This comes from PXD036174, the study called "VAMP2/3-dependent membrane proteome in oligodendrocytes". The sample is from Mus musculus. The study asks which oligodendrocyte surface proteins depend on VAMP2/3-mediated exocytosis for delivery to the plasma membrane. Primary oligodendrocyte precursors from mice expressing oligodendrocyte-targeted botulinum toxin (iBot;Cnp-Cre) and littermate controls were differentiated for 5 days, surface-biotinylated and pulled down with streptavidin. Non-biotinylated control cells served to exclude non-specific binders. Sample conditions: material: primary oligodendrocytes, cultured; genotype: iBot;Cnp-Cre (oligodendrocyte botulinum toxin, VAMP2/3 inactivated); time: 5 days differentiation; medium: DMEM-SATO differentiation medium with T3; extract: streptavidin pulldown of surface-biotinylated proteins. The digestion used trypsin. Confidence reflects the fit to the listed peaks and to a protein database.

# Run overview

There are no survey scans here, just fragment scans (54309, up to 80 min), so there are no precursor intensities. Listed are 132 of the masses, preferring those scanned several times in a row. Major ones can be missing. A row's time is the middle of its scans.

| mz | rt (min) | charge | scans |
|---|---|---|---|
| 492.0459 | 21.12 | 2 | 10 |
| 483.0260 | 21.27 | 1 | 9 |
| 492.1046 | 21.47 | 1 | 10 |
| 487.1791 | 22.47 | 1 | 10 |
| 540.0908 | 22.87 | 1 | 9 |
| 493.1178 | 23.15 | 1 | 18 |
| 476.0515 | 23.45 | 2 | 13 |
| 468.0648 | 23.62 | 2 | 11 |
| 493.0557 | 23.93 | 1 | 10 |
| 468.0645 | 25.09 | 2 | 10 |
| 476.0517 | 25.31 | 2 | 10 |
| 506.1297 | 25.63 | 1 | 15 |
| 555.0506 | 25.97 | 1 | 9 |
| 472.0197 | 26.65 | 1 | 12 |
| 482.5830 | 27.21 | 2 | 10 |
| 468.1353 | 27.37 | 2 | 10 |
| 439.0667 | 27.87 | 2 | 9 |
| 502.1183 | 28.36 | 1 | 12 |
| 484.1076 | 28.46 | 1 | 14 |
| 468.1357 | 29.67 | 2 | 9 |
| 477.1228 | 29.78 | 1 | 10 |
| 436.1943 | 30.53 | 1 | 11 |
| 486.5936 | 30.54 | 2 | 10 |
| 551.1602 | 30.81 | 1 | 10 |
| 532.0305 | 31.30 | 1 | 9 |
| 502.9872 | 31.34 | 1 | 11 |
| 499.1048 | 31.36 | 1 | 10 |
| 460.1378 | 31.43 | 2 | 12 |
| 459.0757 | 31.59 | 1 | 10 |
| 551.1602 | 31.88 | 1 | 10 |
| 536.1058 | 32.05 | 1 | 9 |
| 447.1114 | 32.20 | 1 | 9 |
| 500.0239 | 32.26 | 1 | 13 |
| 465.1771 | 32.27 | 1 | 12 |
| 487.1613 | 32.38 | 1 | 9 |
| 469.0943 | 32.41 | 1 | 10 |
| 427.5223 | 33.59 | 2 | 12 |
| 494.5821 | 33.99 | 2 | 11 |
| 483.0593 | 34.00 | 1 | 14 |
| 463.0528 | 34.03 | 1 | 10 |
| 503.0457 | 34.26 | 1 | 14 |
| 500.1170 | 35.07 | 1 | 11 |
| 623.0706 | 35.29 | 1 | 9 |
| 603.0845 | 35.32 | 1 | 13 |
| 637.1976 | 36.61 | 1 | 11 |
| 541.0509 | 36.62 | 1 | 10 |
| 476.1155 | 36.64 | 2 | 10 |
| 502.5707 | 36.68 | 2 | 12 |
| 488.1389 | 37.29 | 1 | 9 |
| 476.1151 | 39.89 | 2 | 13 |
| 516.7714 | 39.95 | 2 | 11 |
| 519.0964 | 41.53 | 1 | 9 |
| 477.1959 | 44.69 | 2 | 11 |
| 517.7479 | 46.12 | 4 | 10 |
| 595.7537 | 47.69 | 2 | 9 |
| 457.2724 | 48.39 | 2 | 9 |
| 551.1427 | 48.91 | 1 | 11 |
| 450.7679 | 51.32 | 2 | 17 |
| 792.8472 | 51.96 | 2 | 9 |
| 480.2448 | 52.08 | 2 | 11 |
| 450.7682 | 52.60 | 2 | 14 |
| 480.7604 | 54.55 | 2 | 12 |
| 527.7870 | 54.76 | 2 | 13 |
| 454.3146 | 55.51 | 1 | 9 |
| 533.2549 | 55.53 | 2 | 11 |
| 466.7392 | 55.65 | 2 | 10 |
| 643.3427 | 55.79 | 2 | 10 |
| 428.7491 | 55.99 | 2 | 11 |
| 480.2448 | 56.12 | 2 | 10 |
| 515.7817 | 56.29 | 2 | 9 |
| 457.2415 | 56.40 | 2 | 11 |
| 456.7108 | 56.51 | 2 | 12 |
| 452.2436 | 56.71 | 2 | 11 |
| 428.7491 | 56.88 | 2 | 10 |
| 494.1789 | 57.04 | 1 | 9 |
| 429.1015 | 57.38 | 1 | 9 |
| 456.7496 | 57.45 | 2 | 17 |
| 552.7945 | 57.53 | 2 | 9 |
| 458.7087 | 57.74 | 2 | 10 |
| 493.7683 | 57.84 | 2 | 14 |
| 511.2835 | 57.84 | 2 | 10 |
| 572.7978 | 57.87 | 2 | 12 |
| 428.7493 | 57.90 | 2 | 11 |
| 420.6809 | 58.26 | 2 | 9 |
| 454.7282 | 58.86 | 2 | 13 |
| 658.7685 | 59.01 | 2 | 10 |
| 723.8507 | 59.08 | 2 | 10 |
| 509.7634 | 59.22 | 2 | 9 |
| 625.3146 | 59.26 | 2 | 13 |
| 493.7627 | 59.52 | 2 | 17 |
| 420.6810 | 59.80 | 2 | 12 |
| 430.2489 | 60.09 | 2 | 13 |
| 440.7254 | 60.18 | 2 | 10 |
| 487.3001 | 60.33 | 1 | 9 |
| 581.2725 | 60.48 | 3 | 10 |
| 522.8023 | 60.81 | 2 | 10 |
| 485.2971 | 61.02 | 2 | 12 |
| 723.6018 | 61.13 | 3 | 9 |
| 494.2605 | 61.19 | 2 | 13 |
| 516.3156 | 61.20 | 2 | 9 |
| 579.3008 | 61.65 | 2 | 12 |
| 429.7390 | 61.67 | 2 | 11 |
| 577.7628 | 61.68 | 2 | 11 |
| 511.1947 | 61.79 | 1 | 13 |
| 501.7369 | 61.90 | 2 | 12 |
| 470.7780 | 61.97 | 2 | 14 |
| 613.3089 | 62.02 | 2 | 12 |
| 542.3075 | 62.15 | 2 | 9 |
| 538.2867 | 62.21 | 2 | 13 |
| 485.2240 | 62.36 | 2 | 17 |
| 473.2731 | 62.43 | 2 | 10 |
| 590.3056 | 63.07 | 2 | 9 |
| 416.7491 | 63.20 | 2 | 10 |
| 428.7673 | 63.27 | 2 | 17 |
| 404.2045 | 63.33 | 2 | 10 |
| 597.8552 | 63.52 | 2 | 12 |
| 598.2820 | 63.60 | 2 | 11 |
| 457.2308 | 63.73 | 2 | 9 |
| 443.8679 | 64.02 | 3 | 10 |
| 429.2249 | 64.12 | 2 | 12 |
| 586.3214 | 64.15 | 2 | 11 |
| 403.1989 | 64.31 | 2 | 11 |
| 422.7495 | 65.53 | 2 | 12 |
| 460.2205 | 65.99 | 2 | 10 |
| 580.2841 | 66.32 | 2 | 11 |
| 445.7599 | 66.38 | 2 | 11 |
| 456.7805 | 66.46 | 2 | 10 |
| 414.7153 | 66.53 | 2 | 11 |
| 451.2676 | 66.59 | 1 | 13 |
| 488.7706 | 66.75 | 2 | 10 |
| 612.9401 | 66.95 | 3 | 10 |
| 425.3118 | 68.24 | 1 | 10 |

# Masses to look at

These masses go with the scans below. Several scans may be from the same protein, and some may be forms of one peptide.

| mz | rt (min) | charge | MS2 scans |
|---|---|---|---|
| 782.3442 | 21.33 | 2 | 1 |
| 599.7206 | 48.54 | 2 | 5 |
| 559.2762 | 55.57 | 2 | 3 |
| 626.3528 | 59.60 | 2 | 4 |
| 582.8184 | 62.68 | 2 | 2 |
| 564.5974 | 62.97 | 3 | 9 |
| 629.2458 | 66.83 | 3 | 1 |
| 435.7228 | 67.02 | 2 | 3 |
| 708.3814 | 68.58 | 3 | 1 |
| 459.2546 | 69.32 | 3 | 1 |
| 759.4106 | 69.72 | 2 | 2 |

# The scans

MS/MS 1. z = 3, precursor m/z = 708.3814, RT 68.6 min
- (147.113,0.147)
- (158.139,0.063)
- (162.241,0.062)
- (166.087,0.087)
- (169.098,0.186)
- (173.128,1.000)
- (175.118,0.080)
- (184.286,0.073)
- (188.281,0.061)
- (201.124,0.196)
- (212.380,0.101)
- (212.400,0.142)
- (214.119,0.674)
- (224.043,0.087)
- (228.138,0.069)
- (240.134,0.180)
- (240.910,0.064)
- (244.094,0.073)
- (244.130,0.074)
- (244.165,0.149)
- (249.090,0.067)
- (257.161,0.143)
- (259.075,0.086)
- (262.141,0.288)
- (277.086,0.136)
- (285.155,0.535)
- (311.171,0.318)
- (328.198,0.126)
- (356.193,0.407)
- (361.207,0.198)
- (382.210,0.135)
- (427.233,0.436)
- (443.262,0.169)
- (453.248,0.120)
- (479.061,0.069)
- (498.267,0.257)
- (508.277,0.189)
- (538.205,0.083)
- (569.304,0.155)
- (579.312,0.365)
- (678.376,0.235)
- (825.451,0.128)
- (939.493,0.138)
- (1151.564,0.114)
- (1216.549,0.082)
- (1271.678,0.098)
Peak identities: 147.113 y1 +K, 443.262 y5, 214.119 b3 +AAA, 285.155 b4 +A, 356.193 b5 +A, 427.233 b6 +A, 498.267 b7 +A, 569.304 b8 +A, 257.161 y3-H2O, 328.198 y4-H2O, 240.134 internal PAA
First choice: AAAAAAAAAAAAAAAGAAGKETPAAGK [highly likely]
From: Solute carrier family 12 member 2 (Slc12a2, P55012)
Probably co-isolated: TVM(ox)ENFVAFVDK, charge 2, m/z 708.35; its peaks: 201.124 b2, 262.141 y2, 361.207 y3, 508.277 y4, 579.312 y5, 825.451 y7, 939.493 y8

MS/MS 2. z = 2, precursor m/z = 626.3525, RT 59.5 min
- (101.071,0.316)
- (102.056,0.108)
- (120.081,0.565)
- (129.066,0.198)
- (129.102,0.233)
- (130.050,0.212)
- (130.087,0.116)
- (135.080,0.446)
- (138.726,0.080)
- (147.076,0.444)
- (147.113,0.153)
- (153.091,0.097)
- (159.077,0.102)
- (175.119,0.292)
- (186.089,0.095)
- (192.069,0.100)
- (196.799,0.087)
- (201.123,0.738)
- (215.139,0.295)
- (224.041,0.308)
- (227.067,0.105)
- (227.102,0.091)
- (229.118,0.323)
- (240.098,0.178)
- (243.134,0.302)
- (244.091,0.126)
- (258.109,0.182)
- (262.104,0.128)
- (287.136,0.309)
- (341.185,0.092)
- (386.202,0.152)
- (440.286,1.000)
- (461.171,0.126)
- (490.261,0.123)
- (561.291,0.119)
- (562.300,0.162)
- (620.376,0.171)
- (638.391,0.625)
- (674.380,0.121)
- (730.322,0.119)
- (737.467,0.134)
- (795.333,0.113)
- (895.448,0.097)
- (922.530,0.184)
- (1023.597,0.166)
Peak identities: 147.113 y1 +K, 440.286 y4 +PPV, 638.391 y6 +PT, 737.467 y7 +V, 922.530 y9 +GQ, 1023.597 y10 +T, 229.118 b2 +DL, 129.102 y1-H2O, 130.087 y1-NH3, 620.376 y6-H2O, 201.123 a2, 287.136 internal TGQ, 386.202 internal TGQV, 101.071 Imm-Q
First choice: DLTGQVPTPPVK [almost certain]
From: Microtubule-associated protein 1B (Map1b, P14873)

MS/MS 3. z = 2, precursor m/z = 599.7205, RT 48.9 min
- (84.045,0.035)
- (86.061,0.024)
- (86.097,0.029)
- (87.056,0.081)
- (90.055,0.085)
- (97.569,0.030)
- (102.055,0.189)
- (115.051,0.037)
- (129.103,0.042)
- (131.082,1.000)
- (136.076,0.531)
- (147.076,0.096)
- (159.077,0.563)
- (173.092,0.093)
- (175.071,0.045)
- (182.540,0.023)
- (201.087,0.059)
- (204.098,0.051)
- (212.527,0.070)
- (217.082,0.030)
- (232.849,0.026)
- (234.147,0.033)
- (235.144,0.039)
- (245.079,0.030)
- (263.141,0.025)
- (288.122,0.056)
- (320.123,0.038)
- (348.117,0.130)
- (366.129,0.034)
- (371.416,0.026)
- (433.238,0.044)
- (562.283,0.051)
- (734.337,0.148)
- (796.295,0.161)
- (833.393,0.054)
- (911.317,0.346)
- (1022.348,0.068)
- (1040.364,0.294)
Peak identities: nothing assigned
First choice: none found

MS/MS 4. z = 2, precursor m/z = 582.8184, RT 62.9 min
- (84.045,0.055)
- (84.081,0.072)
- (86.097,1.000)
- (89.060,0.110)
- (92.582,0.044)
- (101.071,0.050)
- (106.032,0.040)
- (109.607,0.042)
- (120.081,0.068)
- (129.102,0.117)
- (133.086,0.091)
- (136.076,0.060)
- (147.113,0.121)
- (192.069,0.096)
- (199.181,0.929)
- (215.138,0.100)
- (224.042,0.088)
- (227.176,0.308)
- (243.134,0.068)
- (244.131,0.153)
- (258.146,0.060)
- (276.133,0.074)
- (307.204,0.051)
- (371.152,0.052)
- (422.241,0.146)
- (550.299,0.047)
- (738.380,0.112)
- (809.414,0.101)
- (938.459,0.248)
Peak identities: 147.113 y1 +K, 422.241 y3 +FQ, 550.299 y4 +Q, 738.380 y6 +ST, 809.414 y7 +A, 938.459 y8 +E, 227.176 b2 +LL, 129.102 y1-H2O, 258.146 y2-NH3, 199.181 a2, 215.138 internal LE-CO, 243.134 internal LE, 276.133 internal QF, 84.045 Imm-E-H2O, 84.081 Imm-K-NH3, 86.097 Imm-L/I, 101.071 Imm-Q, 120.081 Imm-F
First choice: LLEASTQFQK [almost certain]
From: Solute carrier family 12 member 2 (Slc12a2, P55012)

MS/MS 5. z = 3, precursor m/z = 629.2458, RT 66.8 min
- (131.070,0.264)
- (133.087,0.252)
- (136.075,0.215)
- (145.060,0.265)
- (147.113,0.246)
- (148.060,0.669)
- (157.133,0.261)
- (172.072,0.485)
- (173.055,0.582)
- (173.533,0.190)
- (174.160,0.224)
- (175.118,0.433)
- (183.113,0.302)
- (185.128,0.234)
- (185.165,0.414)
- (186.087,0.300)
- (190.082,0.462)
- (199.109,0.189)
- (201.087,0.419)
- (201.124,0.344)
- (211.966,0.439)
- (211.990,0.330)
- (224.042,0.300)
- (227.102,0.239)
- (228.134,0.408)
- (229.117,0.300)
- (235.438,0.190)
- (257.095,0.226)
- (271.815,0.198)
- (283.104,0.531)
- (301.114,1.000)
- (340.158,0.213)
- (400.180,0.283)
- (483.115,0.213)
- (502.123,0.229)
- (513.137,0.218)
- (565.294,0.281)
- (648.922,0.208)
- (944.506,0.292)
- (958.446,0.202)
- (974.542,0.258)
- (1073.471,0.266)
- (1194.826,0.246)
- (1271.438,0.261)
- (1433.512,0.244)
Peak identities: nothing assigned
First choice: none found

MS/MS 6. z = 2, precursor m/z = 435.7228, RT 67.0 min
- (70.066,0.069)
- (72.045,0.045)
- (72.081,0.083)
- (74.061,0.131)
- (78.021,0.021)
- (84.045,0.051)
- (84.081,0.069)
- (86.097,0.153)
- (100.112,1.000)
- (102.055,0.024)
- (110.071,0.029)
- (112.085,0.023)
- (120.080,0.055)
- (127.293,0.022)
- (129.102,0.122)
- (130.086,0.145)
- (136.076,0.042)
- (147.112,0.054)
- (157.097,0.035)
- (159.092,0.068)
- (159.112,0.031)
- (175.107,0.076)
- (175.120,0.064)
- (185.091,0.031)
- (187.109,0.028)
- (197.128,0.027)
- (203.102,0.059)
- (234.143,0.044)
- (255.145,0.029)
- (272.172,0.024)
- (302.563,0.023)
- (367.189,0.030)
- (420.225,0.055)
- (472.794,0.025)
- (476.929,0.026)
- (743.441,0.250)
Peak identities: 147.112 y1 +K, 234.143 y2 +S, 420.225 y3 +W, 203.102 b2 +TT, 129.102 y1-H2O, 130.086 y1-NH3, 185.091 b2-H2O, 74.061 a1, 175.107 a2, 84.081 Imm-K-NH3, 120.080 Imm-F, 159.092 Imm-W
First choice: TTTFWSK [almost certain]
From: Sodium/myo-inositol cotransporter (Slc5a3, Q9JKZ2)

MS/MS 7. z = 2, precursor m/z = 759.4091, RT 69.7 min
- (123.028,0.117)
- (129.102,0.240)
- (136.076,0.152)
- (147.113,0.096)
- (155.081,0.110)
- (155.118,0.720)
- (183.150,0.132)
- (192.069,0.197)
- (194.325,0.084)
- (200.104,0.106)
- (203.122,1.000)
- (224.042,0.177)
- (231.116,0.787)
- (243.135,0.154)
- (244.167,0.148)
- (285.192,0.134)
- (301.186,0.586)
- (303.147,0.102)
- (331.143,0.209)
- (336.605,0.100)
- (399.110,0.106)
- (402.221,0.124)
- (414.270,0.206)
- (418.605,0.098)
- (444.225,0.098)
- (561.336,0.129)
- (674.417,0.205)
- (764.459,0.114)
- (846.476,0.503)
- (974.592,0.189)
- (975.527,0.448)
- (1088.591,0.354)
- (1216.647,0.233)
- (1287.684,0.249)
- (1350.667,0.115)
Peak identities: 147.113 y1 +K, 244.167 y2 +P, 301.186 y3 +G, 414.270 y4 +I, 561.336 y5 +F, 674.417 y6 +L, 846.476 y8 +GD, 975.527 y9 +E, 1088.591 y10 +L, 1216.647 y12 +GA, 1287.684 y13 +A, 231.116 b2 +VM, 129.102 y1-H2O, 203.122 a2, 155.081 internal GP, 200.104 internal AGA, 243.135 internal LE, 331.143 internal MAGA
First choice: VMAGALEGDLFIGPK [about even] / VMAGALEGDIFIGPK [about even]
From: Beta-centractin (Actr1b, Q8R5C5) (or a close relative)

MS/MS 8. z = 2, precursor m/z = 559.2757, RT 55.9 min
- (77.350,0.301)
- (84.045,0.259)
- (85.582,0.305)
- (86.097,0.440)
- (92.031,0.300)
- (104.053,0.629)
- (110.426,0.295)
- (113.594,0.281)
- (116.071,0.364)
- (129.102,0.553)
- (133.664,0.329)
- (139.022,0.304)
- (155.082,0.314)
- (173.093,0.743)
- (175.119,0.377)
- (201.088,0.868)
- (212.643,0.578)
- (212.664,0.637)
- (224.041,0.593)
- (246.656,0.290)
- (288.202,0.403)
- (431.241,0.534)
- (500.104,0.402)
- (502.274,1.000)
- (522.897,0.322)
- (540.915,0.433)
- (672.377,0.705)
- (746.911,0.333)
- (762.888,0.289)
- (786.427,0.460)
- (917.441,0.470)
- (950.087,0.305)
Peak identities: 175.119 y1 +R, 431.241 y4 +AQG, 502.274 y5 +A, 672.377 y7 +GL, 786.427 y8 +N, 201.088 b2 +AE, 173.093 a2, 84.045 Imm-E-H2O, 86.097 Imm-L/I, 104.053 Imm-M
First choice: AEMNGLAAQGR [almost certain]
From: Fructose-bisphosphate aldolase C (Aldoc, P05063)

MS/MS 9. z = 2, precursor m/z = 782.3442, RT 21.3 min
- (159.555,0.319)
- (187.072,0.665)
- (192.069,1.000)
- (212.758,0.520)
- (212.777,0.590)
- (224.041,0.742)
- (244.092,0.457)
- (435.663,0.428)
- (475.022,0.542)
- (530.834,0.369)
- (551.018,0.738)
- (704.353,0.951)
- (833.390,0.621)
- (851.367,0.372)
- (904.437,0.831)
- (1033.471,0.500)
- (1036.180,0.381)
Peak identities: 704.353 y8, 833.390 y9 +E, 904.437 y10 +A, 1033.471 y11 +E, 244.092 internal GEG
First choice: ESGEGAEAEGATAEGAK [highly likely]
From: Myristoylated alanine-rich C-kinase substrate (Marcks, P26645)

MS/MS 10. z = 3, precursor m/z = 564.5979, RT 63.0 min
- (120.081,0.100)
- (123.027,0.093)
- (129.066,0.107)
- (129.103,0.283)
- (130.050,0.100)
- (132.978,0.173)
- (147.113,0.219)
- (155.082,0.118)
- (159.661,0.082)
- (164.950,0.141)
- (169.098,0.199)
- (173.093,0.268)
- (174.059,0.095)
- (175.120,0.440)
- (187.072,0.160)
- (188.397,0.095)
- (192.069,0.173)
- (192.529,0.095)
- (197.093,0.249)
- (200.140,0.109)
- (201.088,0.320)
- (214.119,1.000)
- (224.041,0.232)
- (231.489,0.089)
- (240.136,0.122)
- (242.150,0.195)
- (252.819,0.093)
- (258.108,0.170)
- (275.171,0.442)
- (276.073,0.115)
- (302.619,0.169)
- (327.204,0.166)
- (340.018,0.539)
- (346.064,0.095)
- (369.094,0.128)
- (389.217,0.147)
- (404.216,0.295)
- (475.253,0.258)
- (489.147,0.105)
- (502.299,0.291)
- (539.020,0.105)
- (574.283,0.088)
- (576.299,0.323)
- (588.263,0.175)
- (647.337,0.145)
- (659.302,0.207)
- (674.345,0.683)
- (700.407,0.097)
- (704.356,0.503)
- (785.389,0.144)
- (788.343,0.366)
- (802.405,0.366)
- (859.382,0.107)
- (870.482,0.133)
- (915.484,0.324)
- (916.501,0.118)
Peak identities: 147.113 y1 +K, 275.171 y3 +GA, 404.216 y4 +E, 475.253 y5 +A, 576.299 y6 +T, 647.337 y7 +A, 704.356 y8 +G, 173.093 b3++ +KES, 588.263 b6 +GEG, 659.302 b7 +A, 788.343 b8 +E, 859.382 b9 +A, 129.103 y1-H2O, 200.140 y2-H2O, 240.136 b2-H2O, 258.108 internal EGA
First choice: KESGEGAEAEGATAEGAK [almost certain]
From: Myristoylated alanine-rich C-kinase substrate (Marcks, P26645)
Probably co-isolated: VNLQGDIVDR, charge 2, m/z 564.81; its peaks: 175.120 y1, 214.119 b2, 327.204 b3, 389.217 y3, 502.299 y4, 674.345 y6, 802.405 y7

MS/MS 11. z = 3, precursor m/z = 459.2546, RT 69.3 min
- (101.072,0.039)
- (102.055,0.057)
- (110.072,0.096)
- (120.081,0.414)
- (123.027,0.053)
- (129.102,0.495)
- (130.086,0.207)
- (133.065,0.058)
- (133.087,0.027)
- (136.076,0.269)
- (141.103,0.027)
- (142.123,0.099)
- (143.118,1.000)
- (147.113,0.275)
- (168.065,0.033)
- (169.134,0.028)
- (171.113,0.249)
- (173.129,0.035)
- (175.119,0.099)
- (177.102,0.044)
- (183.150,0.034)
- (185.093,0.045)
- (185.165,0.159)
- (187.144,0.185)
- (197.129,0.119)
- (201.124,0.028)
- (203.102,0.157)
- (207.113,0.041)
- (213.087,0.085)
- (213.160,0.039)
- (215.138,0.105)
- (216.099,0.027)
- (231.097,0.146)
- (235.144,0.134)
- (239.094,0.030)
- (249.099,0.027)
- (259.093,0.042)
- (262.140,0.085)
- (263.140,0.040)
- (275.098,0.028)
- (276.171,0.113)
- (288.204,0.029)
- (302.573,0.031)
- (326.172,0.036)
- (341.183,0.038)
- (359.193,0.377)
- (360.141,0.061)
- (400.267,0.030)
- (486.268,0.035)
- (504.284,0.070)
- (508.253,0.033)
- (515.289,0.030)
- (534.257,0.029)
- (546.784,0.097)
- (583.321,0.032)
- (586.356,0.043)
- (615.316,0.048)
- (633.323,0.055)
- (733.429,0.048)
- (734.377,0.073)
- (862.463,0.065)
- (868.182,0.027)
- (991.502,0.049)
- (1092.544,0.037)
Peak identities: 147.113 y1 +K, 262.140 y2 +D, 359.193 y3 +P, 586.356 y5 +KV, 733.429 y6 +F, 862.463 y7 +E, 991.502 y8 +E, 1092.544 y9 +T, 546.784 y9++, 171.113 b2 +AV, 615.316 b11++, 129.102 y1-H2O, 130.086 y1-NH3, 341.183 y3-H2O, 143.118 a2, 169.134 internal VP-CO, 185.093 internal PD-CO, 185.165 internal VI-CO, 187.144 internal IT-CO, 197.129 internal VP, 203.102 internal TE-CO, 213.087 internal PD, 213.160 internal VI, 215.138 internal IT, 231.097 internal TE, 259.093 internal EE, 276.171 internal FK, 360.141 internal TEE, 504.284 internal EFKV, 534.257 internal EEFK, 102.055 Imm-E, 120.081 Imm-F
First choice: AVITEEFKVPDK [almost certain]
From: Far upstream element (FUSE) binding protein 3 (Fubp3, Q3TIX6)

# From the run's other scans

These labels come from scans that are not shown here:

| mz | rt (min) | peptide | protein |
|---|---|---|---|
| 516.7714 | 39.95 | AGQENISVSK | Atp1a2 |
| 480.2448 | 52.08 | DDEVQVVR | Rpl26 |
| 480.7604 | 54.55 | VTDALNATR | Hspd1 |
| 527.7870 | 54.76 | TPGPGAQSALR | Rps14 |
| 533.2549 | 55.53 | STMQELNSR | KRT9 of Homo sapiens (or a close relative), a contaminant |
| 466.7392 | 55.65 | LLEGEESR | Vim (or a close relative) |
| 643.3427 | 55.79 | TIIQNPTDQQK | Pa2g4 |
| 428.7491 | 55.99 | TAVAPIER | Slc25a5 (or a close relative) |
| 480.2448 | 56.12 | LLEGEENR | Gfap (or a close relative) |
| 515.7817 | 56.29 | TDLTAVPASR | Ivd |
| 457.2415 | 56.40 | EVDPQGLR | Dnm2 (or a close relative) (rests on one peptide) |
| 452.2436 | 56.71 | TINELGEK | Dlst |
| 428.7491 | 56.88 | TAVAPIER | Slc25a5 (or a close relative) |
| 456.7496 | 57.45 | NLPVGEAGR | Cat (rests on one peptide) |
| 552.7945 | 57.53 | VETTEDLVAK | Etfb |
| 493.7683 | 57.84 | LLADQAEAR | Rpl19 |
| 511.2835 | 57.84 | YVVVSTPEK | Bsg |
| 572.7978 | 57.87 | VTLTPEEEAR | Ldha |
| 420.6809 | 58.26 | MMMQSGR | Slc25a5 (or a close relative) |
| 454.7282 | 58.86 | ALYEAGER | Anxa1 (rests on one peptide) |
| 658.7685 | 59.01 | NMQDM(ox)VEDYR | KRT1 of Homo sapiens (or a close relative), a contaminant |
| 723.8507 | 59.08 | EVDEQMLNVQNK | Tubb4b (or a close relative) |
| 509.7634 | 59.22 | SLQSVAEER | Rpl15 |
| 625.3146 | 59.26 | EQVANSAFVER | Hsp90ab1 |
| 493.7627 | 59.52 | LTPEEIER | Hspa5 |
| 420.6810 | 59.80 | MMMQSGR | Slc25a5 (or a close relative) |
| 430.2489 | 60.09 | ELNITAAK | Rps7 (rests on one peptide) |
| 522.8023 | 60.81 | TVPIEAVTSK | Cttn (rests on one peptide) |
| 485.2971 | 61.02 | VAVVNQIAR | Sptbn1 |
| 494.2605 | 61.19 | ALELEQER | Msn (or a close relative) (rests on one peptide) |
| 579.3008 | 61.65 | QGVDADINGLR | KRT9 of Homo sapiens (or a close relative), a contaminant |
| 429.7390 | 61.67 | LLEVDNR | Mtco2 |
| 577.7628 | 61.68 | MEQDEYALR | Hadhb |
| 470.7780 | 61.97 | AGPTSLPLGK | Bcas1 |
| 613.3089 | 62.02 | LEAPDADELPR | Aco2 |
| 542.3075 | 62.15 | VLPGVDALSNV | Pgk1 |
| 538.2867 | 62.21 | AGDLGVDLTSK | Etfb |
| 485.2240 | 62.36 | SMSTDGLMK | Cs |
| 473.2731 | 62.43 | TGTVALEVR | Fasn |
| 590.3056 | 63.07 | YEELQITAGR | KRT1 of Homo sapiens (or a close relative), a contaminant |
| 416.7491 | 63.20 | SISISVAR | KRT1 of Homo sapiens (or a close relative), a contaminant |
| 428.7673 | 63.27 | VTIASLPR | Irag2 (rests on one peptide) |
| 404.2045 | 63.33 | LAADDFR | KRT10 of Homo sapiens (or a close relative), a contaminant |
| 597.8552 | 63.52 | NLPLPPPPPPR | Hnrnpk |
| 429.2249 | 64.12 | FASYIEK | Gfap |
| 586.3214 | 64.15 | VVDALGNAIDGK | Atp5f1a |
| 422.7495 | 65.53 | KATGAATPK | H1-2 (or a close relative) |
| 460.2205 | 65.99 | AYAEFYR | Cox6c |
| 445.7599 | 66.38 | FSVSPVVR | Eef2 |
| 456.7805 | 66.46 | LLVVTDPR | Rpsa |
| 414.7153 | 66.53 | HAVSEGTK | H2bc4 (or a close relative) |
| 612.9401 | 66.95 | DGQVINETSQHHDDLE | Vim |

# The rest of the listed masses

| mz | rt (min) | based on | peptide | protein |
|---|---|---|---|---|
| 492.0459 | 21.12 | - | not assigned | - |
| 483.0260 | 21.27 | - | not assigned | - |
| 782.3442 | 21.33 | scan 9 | ESGEGAEAEGATAEGAK | Marcks |
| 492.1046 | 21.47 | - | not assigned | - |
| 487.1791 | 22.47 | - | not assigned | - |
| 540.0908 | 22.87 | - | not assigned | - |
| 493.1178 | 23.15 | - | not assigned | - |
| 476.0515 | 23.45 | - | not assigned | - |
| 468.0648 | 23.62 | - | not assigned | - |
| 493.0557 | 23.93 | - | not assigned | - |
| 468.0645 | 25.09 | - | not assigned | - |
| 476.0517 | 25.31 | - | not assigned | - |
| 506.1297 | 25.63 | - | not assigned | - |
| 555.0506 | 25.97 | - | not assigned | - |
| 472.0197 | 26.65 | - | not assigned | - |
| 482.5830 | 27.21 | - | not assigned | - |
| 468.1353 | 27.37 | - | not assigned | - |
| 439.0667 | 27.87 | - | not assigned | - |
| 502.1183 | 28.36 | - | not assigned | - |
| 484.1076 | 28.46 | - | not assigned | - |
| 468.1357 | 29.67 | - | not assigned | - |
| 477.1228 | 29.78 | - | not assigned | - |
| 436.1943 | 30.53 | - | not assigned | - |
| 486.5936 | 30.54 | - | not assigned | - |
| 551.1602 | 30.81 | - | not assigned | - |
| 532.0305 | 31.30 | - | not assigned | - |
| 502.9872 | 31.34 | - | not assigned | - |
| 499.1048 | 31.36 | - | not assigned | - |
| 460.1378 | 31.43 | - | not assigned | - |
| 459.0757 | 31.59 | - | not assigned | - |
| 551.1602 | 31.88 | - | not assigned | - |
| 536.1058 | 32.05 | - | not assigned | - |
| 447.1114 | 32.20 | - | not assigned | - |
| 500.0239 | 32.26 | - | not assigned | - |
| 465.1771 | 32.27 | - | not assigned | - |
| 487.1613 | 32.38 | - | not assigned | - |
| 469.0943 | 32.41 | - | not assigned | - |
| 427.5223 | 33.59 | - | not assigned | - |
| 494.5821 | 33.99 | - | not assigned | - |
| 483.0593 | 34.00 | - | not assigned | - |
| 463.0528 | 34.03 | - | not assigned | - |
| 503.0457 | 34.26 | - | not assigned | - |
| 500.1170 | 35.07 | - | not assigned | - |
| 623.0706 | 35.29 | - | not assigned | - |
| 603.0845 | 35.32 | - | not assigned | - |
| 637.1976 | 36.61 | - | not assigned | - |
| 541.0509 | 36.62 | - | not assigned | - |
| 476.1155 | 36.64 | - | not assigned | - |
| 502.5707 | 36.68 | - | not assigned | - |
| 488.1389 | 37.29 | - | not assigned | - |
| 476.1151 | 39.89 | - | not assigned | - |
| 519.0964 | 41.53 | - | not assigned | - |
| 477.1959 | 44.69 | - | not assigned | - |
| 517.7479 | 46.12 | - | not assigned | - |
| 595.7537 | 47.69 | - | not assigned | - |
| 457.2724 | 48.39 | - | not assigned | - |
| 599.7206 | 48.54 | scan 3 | not assigned | - |
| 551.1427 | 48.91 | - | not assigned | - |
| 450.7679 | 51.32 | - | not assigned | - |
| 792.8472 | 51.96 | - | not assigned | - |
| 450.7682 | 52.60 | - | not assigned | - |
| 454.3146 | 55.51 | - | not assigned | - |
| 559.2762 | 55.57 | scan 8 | AEMNGLAAQGR | Aldoc |
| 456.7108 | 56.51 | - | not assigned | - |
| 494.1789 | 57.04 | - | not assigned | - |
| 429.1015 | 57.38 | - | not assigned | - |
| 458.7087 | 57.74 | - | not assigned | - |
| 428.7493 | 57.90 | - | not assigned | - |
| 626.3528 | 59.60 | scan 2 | DLTGQVPTPPVK | Map1b |
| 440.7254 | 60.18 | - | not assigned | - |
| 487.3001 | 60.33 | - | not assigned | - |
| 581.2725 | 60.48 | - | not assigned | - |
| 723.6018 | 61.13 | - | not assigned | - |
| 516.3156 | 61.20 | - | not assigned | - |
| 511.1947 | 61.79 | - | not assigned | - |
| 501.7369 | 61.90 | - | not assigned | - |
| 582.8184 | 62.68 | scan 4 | LLEASTQFQK | Slc12a2 |
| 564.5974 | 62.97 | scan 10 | KESGEGAEAEGATAEGAK | Marcks |
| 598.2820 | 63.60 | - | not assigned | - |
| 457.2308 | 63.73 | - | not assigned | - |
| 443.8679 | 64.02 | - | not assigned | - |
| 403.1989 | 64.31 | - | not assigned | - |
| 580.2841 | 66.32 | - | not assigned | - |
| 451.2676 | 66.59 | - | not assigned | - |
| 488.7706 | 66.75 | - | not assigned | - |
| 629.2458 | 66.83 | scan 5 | not assigned | - |
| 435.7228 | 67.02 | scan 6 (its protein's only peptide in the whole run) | TTTFWSK | Slc5a3 (rests on one peptide) |
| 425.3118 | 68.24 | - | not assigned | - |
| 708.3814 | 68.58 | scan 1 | AAAAAAAAAAAAAAAGAAGKETPAAGK | Slc12a2 |
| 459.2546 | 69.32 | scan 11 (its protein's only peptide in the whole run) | AVITEEFKVPDK | Fubp3 (rests on one peptide) |
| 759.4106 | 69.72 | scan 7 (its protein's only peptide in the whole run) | VMAGALEGDLFIGPK (I or L uncertain) | Actr1b (or a close relative) (rests on one peptide) |

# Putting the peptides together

- Scans 1 and 4: 2 peptides of Solute carrier family 12 member 2 (Slc12a2, P55012). These scans cover residues 90-116 and 1001-1010 of its 1205 residues.
- Scans 9 and 10: 2 peptides of Myristoylated alanine-rich C-kinase substrate (Marcks, P26645). These scans cover residues 169-186 of its 309 residues.